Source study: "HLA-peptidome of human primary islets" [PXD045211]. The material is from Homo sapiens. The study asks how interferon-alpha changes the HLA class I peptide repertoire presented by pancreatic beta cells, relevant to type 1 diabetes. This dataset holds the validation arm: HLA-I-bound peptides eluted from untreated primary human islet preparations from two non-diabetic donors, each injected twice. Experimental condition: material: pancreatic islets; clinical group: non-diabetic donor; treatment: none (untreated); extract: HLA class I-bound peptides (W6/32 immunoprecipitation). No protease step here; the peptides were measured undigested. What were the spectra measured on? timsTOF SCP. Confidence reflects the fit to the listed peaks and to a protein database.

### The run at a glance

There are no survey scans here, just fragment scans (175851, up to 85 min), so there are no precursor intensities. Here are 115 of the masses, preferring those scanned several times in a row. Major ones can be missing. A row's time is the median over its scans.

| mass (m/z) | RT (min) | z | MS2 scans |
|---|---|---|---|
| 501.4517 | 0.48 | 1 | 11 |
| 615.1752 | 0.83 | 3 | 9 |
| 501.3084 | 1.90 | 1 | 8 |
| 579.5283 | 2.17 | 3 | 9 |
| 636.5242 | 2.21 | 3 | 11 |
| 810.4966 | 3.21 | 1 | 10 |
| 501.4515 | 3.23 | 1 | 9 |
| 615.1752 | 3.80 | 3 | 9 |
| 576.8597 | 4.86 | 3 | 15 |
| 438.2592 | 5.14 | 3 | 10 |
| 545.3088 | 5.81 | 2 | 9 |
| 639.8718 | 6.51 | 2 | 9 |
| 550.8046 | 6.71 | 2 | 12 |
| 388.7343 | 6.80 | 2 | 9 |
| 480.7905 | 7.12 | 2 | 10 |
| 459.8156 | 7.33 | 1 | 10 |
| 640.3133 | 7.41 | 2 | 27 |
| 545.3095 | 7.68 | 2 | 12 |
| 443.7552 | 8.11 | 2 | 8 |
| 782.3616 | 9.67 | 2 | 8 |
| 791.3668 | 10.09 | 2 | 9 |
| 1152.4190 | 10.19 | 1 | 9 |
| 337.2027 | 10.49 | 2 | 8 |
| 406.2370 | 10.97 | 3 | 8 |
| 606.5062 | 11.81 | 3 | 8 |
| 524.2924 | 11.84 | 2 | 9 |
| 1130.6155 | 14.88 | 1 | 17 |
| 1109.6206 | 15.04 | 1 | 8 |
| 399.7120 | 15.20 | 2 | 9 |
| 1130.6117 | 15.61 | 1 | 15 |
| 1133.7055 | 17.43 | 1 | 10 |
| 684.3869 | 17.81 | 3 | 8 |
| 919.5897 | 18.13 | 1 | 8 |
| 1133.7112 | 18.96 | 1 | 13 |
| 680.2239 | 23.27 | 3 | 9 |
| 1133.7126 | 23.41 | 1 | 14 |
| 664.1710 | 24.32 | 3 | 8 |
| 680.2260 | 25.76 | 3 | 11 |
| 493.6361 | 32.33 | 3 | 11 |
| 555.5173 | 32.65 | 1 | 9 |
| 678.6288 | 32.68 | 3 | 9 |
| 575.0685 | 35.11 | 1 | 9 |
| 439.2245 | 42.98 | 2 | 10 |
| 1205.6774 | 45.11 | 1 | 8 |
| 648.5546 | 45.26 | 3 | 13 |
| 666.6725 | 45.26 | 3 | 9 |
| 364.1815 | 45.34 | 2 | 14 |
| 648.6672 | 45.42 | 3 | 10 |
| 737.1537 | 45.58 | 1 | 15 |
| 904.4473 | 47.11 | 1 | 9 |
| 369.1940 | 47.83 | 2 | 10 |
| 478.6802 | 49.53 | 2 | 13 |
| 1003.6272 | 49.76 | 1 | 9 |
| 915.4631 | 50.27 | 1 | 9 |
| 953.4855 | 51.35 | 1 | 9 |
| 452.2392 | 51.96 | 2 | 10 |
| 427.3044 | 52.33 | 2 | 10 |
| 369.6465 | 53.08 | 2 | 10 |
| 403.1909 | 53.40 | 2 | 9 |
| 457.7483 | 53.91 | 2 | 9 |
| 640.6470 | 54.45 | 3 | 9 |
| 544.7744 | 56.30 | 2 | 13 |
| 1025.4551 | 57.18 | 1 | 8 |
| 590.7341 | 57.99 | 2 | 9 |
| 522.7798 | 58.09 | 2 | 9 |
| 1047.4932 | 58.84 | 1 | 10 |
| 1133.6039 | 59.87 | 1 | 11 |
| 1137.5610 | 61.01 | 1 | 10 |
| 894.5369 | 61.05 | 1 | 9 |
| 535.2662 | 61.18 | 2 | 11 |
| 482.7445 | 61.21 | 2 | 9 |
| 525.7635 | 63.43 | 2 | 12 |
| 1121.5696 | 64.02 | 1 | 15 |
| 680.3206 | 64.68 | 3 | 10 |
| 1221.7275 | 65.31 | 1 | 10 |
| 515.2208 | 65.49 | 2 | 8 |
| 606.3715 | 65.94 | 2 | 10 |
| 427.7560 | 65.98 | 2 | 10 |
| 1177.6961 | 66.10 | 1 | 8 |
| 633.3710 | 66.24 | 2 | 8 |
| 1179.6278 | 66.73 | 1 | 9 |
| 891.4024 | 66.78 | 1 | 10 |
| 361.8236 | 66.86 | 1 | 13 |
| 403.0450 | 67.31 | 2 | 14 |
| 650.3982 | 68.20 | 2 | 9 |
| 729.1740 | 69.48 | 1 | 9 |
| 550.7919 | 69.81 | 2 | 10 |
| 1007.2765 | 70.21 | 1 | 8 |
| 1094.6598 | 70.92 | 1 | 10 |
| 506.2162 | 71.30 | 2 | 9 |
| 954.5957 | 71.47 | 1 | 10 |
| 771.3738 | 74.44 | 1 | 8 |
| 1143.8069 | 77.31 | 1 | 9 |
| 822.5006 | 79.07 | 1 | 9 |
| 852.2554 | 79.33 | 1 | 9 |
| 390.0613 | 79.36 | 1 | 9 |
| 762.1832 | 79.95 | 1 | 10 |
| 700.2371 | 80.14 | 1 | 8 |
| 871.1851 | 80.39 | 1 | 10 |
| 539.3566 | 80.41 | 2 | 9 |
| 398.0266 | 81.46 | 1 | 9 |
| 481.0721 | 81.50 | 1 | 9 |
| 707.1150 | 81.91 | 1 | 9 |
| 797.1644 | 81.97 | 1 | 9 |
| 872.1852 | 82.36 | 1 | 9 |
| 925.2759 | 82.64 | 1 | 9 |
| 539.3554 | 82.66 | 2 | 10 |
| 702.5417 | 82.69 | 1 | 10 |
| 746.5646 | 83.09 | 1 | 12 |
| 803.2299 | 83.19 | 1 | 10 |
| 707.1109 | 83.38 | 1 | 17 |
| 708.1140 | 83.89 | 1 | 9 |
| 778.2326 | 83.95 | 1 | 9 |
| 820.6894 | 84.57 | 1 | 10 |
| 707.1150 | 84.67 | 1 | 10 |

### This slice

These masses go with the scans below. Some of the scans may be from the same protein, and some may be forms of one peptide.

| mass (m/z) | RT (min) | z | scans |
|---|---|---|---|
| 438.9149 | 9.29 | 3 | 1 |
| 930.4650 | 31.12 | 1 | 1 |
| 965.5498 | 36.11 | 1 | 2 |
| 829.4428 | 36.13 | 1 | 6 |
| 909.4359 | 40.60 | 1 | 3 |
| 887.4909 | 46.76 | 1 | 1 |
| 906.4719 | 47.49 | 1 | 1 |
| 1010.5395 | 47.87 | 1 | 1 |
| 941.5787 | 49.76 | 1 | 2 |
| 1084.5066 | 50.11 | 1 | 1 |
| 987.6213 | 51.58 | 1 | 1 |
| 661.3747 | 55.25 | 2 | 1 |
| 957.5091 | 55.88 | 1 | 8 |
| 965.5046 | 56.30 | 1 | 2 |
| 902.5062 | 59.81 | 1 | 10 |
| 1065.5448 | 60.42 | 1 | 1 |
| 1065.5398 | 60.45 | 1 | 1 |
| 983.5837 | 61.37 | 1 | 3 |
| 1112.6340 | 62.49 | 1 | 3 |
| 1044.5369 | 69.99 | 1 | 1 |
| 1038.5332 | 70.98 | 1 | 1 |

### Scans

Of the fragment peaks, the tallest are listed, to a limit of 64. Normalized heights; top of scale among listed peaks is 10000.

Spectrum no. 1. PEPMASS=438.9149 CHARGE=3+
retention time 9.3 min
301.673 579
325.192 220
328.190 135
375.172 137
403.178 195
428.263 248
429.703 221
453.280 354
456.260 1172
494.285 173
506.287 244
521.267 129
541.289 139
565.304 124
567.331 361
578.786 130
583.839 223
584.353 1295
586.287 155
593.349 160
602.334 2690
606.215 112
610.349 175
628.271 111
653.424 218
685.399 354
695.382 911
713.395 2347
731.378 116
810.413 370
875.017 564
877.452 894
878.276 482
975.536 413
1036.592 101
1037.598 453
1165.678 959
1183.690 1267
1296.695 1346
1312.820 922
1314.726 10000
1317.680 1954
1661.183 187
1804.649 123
Fragment ions: 602.334 y5; 301.673 y5++; 731.378 y6; 456.260 b4; 584.353 b5; 713.395 b6; 1037.598 b9; 1165.678 b10; 375.172 y3-NH3; 521.267 y9-H2O++; 567.331 b5-NH3; 695.382 b6-H2O; 428.263 a4; 685.399 a6; 1314.726 precursor; 325.192 internal-PIN; 453.280 internal-PINK
Peptide candidates:
#1 RVAEKEPINKM | very strong

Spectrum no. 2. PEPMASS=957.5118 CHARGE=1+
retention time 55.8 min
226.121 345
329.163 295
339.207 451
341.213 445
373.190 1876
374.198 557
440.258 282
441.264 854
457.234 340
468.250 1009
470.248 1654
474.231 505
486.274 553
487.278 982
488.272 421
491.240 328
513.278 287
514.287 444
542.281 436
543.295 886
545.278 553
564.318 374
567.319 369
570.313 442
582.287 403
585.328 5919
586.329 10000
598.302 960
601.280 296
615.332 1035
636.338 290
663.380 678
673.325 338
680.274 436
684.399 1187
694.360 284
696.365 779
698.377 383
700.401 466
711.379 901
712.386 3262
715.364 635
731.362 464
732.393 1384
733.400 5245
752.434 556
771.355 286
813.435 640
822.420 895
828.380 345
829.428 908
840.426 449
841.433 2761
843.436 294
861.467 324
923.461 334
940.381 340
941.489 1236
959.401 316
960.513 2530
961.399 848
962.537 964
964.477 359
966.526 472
Fragment ions: 488.272 y5; 585.328 y6; 732.393 y7; 226.121 b2; 373.190 b3; 470.248 b4; 598.302 b6; 711.379 b7; 840.426 b8; 567.319 y6-H2O; 843.436 y8-NH3; 694.360 b7-NH3; 822.420 b8-H2O; 570.313 a6; 339.207 internal-PAGL; 468.250 internal-PAGLE; 374.198 b3 iso1
Peptide candidates:
#1 PQFPAGLEV | very strong

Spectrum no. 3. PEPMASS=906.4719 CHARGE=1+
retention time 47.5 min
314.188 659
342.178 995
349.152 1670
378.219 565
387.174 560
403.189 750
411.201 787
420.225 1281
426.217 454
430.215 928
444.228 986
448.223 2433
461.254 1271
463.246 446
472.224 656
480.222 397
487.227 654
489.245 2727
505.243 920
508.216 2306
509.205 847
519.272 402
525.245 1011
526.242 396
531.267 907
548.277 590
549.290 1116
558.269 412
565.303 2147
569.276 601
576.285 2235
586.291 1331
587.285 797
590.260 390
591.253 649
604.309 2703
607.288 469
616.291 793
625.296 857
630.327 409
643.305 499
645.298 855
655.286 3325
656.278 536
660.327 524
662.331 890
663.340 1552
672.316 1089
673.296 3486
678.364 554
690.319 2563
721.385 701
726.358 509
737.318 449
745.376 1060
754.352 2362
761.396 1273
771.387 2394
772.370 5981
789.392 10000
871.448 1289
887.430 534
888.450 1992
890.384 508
Fragment ions: 565.303 y5; 721.385 y7; 342.178 b4; 489.245 b5; 576.285 b6; 690.319 b7; 789.392 b8; 548.277 y5-NH3; 472.224 b5-NH3; 558.269 b6-H2O; 672.316 b7-H2O; 673.296 b7-NH3; 771.387 b8-H2O; 772.370 b8-NH3; 314.188 a4; 461.254 a5; 662.331 a7; 761.396 a8; 888.450 precursor-H2O; 349.152 internal-FSN; 448.223 internal-VFSN
Peptide candidates:
#1 GQGVFSNVV | very strong

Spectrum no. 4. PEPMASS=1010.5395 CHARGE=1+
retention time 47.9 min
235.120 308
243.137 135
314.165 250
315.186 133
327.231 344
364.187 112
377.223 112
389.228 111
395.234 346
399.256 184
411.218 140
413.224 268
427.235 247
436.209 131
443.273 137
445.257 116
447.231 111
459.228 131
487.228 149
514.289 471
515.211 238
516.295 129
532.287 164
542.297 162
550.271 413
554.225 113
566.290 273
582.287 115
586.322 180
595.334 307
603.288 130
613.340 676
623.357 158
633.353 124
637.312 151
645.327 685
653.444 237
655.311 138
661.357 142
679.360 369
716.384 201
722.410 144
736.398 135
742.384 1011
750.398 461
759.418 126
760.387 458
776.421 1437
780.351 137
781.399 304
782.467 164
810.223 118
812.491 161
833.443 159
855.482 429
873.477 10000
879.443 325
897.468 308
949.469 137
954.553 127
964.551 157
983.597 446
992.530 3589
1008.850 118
Fragment ions: 566.290 y5; 776.421 y7; 873.477 y8; 235.120 b2; 445.257 b4; 532.287 b5; 679.360 b6; 750.398 b7; 879.443 b8; 243.137 y2-H2O; 514.289 b5-H2O; 661.357 b6-H2O; 722.410 a7; 992.530 precursor-H2O; 395.234 internal-PPIS; 542.297 internal-PPISF; 613.340 internal-PPISFA; 645.327 internal-PISFAE
Peptide candidates:
#1 HPPISFAEL | very strong

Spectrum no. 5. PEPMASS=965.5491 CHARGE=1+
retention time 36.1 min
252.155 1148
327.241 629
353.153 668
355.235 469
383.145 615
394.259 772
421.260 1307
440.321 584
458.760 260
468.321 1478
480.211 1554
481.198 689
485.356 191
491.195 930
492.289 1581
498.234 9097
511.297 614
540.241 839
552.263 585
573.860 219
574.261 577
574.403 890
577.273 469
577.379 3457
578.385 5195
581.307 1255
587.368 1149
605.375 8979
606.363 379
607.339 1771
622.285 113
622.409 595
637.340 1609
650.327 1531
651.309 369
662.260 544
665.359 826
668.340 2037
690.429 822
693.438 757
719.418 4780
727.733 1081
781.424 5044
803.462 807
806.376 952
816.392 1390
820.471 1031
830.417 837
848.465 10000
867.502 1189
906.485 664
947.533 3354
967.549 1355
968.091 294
Fragment ions: 498.234 y4; 668.340 y6; 781.424 y7; 355.235 b4; 468.321 b5; 605.375 b6; 719.418 b7; 848.465 b8; 650.327 y6-H2O; 651.309 y6-NH3; 587.368 b6-H2O; 327.241 a4; 440.321 a5; 577.379 a6; 820.471 a8; 947.533 precursor-H2O; 421.260 internal-LGIH
Peptide candidates:
#1 AILGIHNEV | very strong

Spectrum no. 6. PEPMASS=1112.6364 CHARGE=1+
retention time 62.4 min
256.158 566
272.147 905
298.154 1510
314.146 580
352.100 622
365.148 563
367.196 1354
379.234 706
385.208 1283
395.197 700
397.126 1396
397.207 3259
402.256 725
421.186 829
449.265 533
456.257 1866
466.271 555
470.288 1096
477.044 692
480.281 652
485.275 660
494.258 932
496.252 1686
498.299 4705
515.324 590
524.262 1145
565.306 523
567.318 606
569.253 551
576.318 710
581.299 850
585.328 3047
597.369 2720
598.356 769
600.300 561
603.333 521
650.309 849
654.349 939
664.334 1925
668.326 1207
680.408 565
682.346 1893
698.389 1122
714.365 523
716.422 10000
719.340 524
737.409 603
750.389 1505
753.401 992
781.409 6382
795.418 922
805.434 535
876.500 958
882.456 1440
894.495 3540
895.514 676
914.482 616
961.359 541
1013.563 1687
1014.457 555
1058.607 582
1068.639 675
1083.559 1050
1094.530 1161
Fragment ions: 716.422 y7; 1013.563 y10; 397.207 b4; 494.258 b5; 581.299 b6; 668.326 b7; 781.409 b8; 894.495 b9; 650.309 b7-H2O; 876.500 b9-H2O; 466.271 a5; 385.208 internal-PSSL; 395.197 internal-PAEP; 498.299 internal-PSSLL; 569.253 internal-PAEPSS; 585.328 internal-PSSLLS
Peptide candidates:
#1 VPAEPSSLLSL | very strong

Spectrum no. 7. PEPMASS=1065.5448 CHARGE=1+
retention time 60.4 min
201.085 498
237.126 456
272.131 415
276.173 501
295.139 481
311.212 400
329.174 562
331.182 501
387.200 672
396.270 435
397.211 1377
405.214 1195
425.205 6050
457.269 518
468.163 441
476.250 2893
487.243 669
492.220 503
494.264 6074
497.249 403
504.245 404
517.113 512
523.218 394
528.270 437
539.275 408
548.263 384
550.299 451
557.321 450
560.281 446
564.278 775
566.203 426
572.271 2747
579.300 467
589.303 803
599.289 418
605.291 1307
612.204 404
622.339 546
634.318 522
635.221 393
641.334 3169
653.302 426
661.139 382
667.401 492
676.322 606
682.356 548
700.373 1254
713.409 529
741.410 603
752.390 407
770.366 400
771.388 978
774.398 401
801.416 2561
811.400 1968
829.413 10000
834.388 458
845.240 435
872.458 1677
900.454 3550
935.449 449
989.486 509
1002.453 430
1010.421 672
Fragment ions: 237.126 y2; 494.264 y4; 641.334 y5; 770.366 y6; 425.205 b4; 572.271 b5; 700.373 b6; 829.413 b7; 900.454 b8; 476.250 y4-H2O; 682.356 b6-H2O; 811.400 b7-H2O; 397.211 a4; 801.416 a7; 872.458 a8; 201.085 internal-AE; 276.173 internal-FK; 387.200 internal-EFK-H2O; 405.214 internal-EFK
Peptide candidates:
#1 [Gln->pyro-Glu]-QIAEFKEAF | very strong

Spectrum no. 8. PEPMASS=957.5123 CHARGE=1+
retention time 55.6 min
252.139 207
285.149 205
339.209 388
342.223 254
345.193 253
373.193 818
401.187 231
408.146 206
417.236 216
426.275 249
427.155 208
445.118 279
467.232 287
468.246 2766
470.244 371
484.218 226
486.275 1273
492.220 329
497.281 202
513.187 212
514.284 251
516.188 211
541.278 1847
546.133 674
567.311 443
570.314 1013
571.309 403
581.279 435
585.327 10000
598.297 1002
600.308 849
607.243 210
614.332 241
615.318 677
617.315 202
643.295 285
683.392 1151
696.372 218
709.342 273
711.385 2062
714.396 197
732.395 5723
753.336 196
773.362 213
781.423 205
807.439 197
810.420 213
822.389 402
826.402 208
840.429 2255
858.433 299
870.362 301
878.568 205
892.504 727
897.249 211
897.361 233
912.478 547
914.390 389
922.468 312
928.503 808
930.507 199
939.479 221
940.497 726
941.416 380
The same precursor as scan 2 and at about the same time. Shared peaks include that scan's b4, b6, b7, b8, y6 and y7.
Fragment ions: 417.236 y4; 585.327 y6; 732.395 y7; 470.244 b4; 541.278 b5; 598.297 b6; 711.385 b7; 840.429 b8; 567.311 y6-H2O; 581.279 b6-NH3; 345.193 a3; 570.314 a6; 683.392 a7; 339.209 internal-PAGL; 373.193 internal-QFP; 468.246 internal-PAGLE; 571.309 a6 iso1
Peptide candidates:
#1 PQFPAGLEV | very strong

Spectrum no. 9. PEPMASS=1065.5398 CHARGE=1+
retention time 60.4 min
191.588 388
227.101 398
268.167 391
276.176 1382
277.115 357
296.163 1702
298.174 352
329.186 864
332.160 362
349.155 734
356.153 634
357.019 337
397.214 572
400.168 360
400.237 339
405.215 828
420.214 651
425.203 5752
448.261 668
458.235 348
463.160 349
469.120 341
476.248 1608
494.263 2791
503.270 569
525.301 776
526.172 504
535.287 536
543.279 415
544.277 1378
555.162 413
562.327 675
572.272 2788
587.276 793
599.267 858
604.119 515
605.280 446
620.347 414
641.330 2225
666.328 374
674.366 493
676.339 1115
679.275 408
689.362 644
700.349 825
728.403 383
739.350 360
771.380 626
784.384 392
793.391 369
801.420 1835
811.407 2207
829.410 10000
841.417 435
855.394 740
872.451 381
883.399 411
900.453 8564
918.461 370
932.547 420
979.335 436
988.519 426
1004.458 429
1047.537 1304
The same precursor as scan 7 and at about the same time. The peaks in common include that scan's b4, b5, b7, b8, y4 and y5.
Fragment ions: 494.263 y4; 641.330 y5; 841.417 y7; 296.163 b3; 425.203 b4; 572.272 b5; 829.410 b7; 900.453 b8; 476.248 y4-H2O; 811.407 b7-H2O; 268.167 a3; 397.214 a4; 544.277 a5; 801.420 a7; 872.451 a8; 276.176 internal-FK; 277.115 internal-EF; 329.186 internal-KEA; 405.215 internal-EFK
Peptide candidates:
#1 [Gln->pyro-Glu]-QIAEFKEAF | very strong

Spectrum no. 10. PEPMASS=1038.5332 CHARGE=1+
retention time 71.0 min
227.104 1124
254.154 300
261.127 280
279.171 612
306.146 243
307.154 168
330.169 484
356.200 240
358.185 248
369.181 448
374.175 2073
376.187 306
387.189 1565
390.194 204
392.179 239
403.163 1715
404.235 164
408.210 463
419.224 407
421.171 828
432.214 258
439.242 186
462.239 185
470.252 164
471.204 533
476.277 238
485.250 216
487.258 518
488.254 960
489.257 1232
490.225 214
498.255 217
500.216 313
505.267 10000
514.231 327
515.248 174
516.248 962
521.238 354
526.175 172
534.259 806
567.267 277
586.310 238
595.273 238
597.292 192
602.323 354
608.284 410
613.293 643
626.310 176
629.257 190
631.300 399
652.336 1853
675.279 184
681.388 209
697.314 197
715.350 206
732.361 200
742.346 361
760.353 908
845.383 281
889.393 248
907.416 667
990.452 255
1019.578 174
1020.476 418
Fragment ions: 279.171 y2; 408.210 y3; 505.267 y4; 652.336 y5; 387.189 b4; 534.259 b5; 760.353 b7; 907.416 b8; 487.258 y4-H2O; 369.181 b4-H2O; 516.248 b5-H2O; 613.293 b6-H2O; 742.346 b7-H2O; 732.361 a7; 227.104 internal-PE; 330.169 internal-TID; 374.175 internal-FPE; 376.187 internal-IDF; 521.238 internal-FPEF
Peptide candidates:
#1 GTIDFPEFL | very strong

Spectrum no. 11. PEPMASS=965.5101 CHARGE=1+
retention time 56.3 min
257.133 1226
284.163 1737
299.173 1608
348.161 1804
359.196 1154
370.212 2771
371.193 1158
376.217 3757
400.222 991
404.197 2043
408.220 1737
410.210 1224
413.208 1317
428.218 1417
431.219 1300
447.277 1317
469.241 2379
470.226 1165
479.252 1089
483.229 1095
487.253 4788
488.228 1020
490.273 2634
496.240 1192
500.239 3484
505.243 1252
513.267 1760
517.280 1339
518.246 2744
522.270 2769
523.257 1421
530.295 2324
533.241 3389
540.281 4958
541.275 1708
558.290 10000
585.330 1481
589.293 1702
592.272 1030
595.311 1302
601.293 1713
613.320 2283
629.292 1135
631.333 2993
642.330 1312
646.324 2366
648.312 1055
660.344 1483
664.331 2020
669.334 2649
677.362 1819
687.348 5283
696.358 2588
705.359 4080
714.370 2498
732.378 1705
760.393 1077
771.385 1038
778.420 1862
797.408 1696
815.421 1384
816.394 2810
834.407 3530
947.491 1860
Fragment ions: 408.220 y3; 479.252 y4; 664.331 y6; 359.196 b4; 487.253 b5; 558.290 b6; 705.359 b7; 834.407 b8; 589.293 y5-H2O; 646.324 y6-H2O; 760.393 y7-NH3; 469.241 b5-H2O; 470.226 b5-NH3; 540.281 b6-H2O; 687.348 b7-H2O; 816.394 b8-H2O; 530.295 a6; 677.362 a7; 947.491 precursor-H2O; 299.173 internal-IGQ; 348.161 internal-AFE; 370.212 internal-IGQA; 400.222 internal-TIGQ; 404.197 internal-GQAF; 541.275 b6-H2O iso1
Peptide candidates:
#1 STIGQAFEL | very strong

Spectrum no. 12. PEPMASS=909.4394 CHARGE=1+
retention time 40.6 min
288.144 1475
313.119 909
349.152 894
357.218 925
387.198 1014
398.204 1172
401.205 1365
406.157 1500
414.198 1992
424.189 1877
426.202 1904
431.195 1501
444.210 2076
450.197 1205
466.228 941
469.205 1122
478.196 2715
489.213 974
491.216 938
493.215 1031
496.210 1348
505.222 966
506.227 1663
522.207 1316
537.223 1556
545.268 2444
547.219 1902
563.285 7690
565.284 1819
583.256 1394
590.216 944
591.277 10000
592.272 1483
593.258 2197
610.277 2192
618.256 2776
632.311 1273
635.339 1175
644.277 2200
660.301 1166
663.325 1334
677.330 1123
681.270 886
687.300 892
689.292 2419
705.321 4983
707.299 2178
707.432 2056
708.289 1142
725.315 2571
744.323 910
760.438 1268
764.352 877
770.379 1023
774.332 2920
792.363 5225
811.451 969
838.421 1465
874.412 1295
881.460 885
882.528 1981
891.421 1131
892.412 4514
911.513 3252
Fragment ions: 466.228 y4; 610.277 y6; 725.315 y7; 838.421 y8; 387.198 b4; 444.210 b5; 591.277 b6; 705.321 b7; 792.363 b8; 506.227 y5-NH3; 592.272 y6-H2O; 593.258 y6-NH3; 707.299 y7-H2O; 708.289 y7-NH3; 426.202 b5-H2O; 687.300 b7-H2O; 774.332 b8-H2O; 563.285 a6; 677.330 a7; 764.352 a8; 891.421 precursor-H2O; 892.412 precursor-NH3; 349.152 internal-FNS
Peptide candidates:
#1 ALDSGFNSV | very strong

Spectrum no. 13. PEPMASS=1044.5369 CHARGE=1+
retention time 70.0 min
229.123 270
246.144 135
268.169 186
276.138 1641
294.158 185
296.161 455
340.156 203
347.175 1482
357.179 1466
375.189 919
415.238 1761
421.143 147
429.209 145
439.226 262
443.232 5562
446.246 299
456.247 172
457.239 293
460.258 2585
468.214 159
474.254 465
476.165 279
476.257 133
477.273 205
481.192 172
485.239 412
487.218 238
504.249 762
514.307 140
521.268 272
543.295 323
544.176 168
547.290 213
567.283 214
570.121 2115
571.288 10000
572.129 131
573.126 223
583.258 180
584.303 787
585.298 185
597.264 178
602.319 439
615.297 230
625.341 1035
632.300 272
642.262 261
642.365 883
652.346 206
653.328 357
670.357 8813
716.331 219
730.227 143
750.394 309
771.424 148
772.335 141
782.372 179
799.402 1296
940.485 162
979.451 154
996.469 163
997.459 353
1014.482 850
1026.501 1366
Fragment ions: 246.144 y2; 375.189 y3; 474.254 y4; 602.319 y5; 296.161 b3; 443.232 b4; 571.288 b5; 670.357 b6; 799.402 b7; 357.179 y3-H2O; 456.247 y4-H2O; 584.303 y5-H2O; 585.298 y5-NH3; 652.346 b6-H2O; 653.328 b6-NH3; 782.372 b7-NH3; 268.169 a3; 415.238 a4; 543.295 a5; 642.365 a6; 229.123 internal-VE; 276.138 internal-FQ; 347.175 internal-AFQ; 446.246 internal-AFQV; 460.258 internal-LAFQ; 485.239 internal-QVEQ; 504.249 internal-FQVE
Peptide candidates:
#1 [Gln->pyro-Glu]-QLAFQVEQV | very strong

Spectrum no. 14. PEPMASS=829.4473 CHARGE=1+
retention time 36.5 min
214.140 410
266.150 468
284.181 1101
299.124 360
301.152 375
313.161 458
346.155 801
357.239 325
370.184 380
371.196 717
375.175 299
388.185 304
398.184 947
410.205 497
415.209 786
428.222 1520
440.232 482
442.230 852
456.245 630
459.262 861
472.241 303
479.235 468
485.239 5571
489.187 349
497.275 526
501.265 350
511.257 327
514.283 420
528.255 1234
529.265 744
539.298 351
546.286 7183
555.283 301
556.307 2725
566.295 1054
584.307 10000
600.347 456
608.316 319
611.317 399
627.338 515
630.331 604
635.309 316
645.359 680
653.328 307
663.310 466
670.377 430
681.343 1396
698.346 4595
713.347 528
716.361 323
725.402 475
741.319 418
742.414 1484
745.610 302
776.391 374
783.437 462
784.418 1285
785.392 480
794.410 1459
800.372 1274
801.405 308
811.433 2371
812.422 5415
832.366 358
Fragment ions: 459.262 y5; 546.286 y6; 645.359 y7; 742.414 y8; 371.196 b4; 428.222 b5; 485.239 b6; 584.307 b7; 698.346 b8; 442.230 y5-NH3; 529.265 y6-NH3; 627.338 y7-H2O; 725.402 y8-NH3; 410.205 b5-H2O; 566.295 b7-H2O; 556.307 a7; 811.433 precursor-H2O; 812.422 precursor-NH3; 301.152 internal-VSGG; 497.275 internal-PVSGGV
Peptide candidates:
#1 SPVSGGVNL | very strong

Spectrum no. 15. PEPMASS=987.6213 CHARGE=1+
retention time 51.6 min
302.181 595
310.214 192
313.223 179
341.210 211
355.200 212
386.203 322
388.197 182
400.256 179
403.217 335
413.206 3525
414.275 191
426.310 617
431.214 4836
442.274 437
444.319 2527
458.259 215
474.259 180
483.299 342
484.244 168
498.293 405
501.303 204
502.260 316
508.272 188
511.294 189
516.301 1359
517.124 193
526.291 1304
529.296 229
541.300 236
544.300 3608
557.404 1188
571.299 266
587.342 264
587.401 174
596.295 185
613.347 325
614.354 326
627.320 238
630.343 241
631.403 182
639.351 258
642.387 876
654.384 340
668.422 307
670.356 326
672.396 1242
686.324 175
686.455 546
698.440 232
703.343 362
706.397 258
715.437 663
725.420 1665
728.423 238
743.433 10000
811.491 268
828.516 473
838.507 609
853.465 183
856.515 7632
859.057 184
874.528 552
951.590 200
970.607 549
Fragment ions: 444.319 y4; 557.404 y5; 686.455 y6; 431.214 b4; 544.300 b5; 672.396 b6; 743.433 b7; 856.515 b8; 426.310 y4-H2O; 413.206 b4-H2O; 526.291 b5-H2O; 654.384 b6-H2O; 725.420 b7-H2O; 838.507 b8-H2O; 403.217 a4; 516.301 a5; 715.437 a7; 828.516 a8; 313.223 internal-IKA; 442.274 internal-EIKA; 458.259 internal-SEIK
Peptide candidates:
#1 TLSEIKALL | very strong

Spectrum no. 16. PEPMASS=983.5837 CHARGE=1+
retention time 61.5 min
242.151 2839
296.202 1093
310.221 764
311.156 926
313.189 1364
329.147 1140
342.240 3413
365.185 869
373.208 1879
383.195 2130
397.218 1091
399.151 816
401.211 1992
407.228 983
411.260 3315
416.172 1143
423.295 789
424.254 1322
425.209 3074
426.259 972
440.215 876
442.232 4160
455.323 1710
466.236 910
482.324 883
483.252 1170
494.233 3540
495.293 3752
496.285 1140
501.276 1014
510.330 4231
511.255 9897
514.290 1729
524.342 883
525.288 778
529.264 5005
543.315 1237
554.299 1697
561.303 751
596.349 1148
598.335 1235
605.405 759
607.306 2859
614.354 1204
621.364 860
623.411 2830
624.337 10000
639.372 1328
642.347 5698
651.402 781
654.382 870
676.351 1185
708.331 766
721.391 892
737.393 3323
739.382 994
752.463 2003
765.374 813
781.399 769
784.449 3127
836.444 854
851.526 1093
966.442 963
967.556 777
Fragment ions: 342.240 y3; 455.323 y4; 242.151 b2; 313.189 b3; 442.232 b4; 529.264 b5; 642.347 b6; 524.342 y5-H2O; 425.209 b4-NH3; 511.255 b5-H2O; 624.337 b6-H2O; 721.391 b7-H2O; 501.276 a5; 614.354 a6; 329.147 internal-QAE; 401.211 internal-AESI
Peptide candidates:
#1 IQAESIPLI | very strong
Looks chimeric with: LSPLVLEVD (1+), giving 411.260 b4; 510.330 b5; 623.411 b6; 752.463 b7; 784.449 y7; 851.526 b8

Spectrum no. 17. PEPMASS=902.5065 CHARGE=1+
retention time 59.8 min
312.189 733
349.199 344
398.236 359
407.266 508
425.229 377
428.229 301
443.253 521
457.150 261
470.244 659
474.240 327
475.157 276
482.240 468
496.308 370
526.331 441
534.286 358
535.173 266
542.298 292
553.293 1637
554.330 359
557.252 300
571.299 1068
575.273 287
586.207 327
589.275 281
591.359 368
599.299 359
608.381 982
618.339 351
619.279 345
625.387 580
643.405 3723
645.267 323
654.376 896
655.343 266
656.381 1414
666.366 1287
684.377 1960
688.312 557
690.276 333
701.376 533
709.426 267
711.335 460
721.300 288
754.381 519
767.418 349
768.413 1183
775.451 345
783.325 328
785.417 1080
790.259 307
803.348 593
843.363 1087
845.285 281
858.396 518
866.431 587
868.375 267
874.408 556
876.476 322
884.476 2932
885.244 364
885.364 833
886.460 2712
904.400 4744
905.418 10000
Fragment ions: 643.405 y6; 470.244 b5; 684.377 b7; 666.366 b7-H2O; 767.418 b8-H2O; 656.381 a7; 312.189 internal-PIT; 526.331 internal-PITLT
Peptide candidates:
#1 AGMPITLTV | strong

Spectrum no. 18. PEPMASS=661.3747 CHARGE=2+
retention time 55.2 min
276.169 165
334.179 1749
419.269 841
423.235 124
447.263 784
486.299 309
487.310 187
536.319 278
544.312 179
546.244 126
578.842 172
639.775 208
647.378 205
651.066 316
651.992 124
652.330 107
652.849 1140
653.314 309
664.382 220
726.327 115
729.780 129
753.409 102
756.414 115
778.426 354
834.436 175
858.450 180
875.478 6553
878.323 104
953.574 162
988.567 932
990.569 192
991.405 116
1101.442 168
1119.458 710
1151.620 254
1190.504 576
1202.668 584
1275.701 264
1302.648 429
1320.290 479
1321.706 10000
Fragment ions: 276.169 y2; 423.235 y3; 536.319 y4; 664.382 y5; 778.426 y6; 875.478 y7; 988.567 y8; 1151.620 y9; 334.179 b3; 447.263 b4; 544.312 b5; 1202.668 b10; 858.450 y7-NH3; 419.269 a4; 652.849 precursor-NH3++; 756.414 internal-PNQLFR
Peptide candidates:
#1 LGYLPNQLFRT | very strong

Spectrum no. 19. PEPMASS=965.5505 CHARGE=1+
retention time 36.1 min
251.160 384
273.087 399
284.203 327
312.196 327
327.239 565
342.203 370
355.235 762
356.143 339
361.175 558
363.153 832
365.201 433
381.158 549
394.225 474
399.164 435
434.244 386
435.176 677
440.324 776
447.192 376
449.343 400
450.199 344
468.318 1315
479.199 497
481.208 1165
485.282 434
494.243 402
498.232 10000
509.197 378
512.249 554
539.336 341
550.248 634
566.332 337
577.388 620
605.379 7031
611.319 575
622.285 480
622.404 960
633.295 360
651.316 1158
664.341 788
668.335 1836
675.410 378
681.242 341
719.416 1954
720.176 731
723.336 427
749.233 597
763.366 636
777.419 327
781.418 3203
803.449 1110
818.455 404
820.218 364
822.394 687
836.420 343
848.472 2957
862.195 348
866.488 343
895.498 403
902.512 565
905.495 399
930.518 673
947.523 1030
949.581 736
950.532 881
Same precursor as scan 5 and at about the same time. Shared peaks include scan 5's b4, b5, b6, b7, b8, y4, y6 and y7.
Fragment ions: 361.175 y3; 498.232 y4; 611.319 y5; 668.335 y6; 781.418 y7; 355.235 b4; 468.318 b5; 605.379 b6; 719.416 b7; 848.472 b8; 481.208 y4-NH3; 651.316 y6-NH3; 327.239 a4; 440.324 a5; 577.388 a6; 947.523 precursor-H2O; 284.203 internal-ILG; 381.158 internal-HNE; 494.243 internal-IHNE
Peptide candidates:
#1 AILGIHNEV | very strong

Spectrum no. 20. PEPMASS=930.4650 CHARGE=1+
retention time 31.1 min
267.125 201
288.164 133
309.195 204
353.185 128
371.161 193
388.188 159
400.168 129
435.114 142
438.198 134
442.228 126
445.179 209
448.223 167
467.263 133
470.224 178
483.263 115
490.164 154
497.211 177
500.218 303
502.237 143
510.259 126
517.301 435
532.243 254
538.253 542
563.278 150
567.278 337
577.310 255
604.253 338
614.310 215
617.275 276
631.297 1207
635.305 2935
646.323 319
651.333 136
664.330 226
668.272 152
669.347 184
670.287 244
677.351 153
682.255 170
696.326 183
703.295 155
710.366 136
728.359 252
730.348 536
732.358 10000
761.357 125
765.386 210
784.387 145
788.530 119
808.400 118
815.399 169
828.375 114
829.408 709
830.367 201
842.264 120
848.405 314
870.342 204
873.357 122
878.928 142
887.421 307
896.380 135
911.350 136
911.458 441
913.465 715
Fragment ions: 538.253 y5; 635.305 y6; 732.358 y7; 829.408 y8; 577.310 b6; 664.330 b7; 765.386 b8; 646.323 b7-H2O; 470.224 internal-PPSST; 563.278 internal-PPPPSS; 567.278 internal-PPPSST
Peptide candidates:
#1 TPPPPSSTF | very strong

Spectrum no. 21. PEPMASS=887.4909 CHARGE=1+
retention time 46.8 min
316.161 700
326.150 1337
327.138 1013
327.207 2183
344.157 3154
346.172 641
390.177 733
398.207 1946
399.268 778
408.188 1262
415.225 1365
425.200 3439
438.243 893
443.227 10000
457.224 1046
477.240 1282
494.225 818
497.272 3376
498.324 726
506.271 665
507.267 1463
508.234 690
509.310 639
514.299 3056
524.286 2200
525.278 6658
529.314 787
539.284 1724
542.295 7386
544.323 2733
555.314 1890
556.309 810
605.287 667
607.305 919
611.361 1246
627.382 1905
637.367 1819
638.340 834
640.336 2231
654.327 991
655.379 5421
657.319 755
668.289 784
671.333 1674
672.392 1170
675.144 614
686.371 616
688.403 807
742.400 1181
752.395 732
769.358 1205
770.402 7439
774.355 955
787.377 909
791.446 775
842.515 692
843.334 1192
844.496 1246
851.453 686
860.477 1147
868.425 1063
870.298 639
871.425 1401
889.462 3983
Fragment ions: 672.392 y7; 344.157 b4; 443.227 b5; 542.295 b6; 655.379 b7; 770.402 b8; 326.150 b4-H2O; 524.286 b6-H2O; 637.367 b7-H2O; 752.395 b8-H2O; 316.161 a4; 415.225 a5; 514.299 a6; 627.382 a7; 742.400 a8; 327.207 internal-GAVV
Peptide candidates:
#1 SQGAVVLDV | very strong

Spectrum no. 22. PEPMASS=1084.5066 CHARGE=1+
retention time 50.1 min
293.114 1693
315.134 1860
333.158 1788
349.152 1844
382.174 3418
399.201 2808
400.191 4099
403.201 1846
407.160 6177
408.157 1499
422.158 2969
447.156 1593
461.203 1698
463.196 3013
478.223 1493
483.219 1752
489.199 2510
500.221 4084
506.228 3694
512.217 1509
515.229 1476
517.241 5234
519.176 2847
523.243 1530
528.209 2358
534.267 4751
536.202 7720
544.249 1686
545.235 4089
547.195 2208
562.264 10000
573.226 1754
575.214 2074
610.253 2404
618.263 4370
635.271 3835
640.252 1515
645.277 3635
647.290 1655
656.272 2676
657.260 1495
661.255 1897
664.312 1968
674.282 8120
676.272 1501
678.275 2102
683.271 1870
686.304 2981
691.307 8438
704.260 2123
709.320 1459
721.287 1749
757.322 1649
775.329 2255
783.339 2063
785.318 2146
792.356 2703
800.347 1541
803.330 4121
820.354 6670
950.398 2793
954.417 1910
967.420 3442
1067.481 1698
Fragment ions: 523.243 y4; 686.304 y5; 800.347 y6; 399.201 b4; 562.264 b5; 691.307 b6; 820.354 b7; 967.420 b8; 382.174 b4-NH3; 544.249 b5-H2O; 545.235 b5-NH3; 674.282 b6-NH3; 803.330 b7-NH3; 950.398 b8-NH3; 534.267 a5; 792.356 a7; 1067.481 precursor-NH3; 407.160 internal-NYE; 422.158 internal-YEE; 506.228 internal-VNYE; 536.202 internal-NYEE; 408.157 internal-NYE iso1
Peptide candidates:
#1 GQVNYEEFV | very strong

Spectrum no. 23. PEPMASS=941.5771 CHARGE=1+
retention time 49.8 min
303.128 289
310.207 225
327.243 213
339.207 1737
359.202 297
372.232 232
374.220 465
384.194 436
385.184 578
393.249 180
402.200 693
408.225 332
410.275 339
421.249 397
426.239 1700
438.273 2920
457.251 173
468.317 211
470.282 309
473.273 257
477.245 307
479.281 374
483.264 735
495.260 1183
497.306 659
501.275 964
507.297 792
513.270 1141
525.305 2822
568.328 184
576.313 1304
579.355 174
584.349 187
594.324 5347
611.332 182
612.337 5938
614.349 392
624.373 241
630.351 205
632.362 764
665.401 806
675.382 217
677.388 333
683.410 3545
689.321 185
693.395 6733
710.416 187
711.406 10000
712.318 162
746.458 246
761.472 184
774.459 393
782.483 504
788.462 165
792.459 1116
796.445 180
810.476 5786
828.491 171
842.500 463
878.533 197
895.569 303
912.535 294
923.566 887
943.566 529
Fragment ions: 632.362 y6; 842.500 y8; 438.273 b4; 525.305 b5; 612.337 b6; 711.406 b7; 810.476 b8; 614.349 y6-H2O; 421.249 b4-NH3; 507.297 b5-H2O; 594.324 b6-H2O; 693.395 b7-H2O; 792.459 b8-H2O; 410.275 a4; 497.306 a5; 584.349 a6; 683.410 a7; 782.483 a8; 923.566 precursor-H2O; 303.128 internal-QSS; 339.207 internal-PIQ; 402.200 internal-QSSV; 426.239 internal-PIQS; 513.270 internal-PIQSS
Peptide candidates:
#1 VPIQSSVVL | very strong

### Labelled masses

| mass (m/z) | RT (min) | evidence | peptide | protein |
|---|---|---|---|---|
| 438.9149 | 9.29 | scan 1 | RVAEKEPINKM | ABR |
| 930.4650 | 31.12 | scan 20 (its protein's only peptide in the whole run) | TPPPPSSTF | PHLDB2 (rests on one peptide) |
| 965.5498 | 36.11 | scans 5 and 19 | AILGIHNEV | ACTN1 |
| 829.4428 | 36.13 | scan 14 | SPVSGGVNL | TRIR |
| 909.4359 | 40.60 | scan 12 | ALDSGFNSV | LRCH3 |
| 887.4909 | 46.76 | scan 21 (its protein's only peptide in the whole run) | SQGAVVLDV | DGKQ (rests on one peptide) |
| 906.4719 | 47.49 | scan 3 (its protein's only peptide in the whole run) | GQGVFSNVV | PRP4K (rests on one peptide) |
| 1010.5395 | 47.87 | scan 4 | HPPISFAEL | ABR |
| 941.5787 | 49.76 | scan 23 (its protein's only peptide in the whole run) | VPIQSSVVL | PDPK1 (rests on one peptide) |
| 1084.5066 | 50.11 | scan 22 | GQVNYEEFV | CALM1 (or a close relative) |
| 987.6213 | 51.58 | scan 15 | TLSEIKALL | ACTN1 |
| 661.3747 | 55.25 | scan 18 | LGYLPNQLFRT | DDX1 |
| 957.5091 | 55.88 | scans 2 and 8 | PQFPAGLEV | HIP1R |
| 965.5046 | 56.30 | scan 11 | STIGQAFEL | SHC1 (or a close relative) |
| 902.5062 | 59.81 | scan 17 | AGMPITLTV | SHC1 |
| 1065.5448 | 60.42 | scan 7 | [Gln->pyro-Glu]-QIAEFKEAF | CALM1 |
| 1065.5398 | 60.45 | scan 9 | [Gln->pyro-Glu]-QIAEFKEAF | CALM1 |
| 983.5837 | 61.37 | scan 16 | IQAESIPLI | DDX1 |
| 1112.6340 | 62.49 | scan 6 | VPAEPSSLLSL | LRCH3 |
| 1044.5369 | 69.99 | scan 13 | [Gln->pyro-Glu]-QLAFQVEQV | HIP1R |
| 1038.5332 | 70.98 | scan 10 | GTIDFPEFL | CALM1 |

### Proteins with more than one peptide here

- Scans 1 and 4: 2 peptides of Active breakpoint cluster region-related protein (ABR, Q12979). These scans cover residues 781-791 and 840-848 of its 859 residues.
- Scans 2, 8 and 13: 2 peptides of Huntingtin-interacting protein 1-related protein (HIP1R, O75146). These scans cover residues 148-156 and 491-499 of its 1068 residues.
- Scans 5, 15 and 19: 2 peptides of Alpha-actinin-1 (ACTN1, P12814). These scans cover residues 426-434 and 567-575 of its 892 residues.
- Scans 6 and 12: 2 peptides of DISP complex protein LRCH3 (LRCH3, Q96II8). These scans cover residues 308-316 and 444-454 of its 777 residues.
- Scans 7, 9, 10 and 22: 3 peptides of Calmodulin-1 (CALM1, P0DP23). These scans cover residues 9-17, 62-70 and 135-143 of its 149 residues. 1 of the peptides could also come from a close relative.
- Scans 11 and 17: 2 peptides of SHC-transforming protein 1 (SHC1, P29353). These scans cover residues 228-236 and 302-310 of its 583 residues. 1 of the peptides could also come from a close relative.
- Scans 16 and 18: 2 peptides of ATP-dependent RNA helicase DDX1 (DDX1, Q92499). These scans cover residues 28-36 and 729-739 of its 740 residues.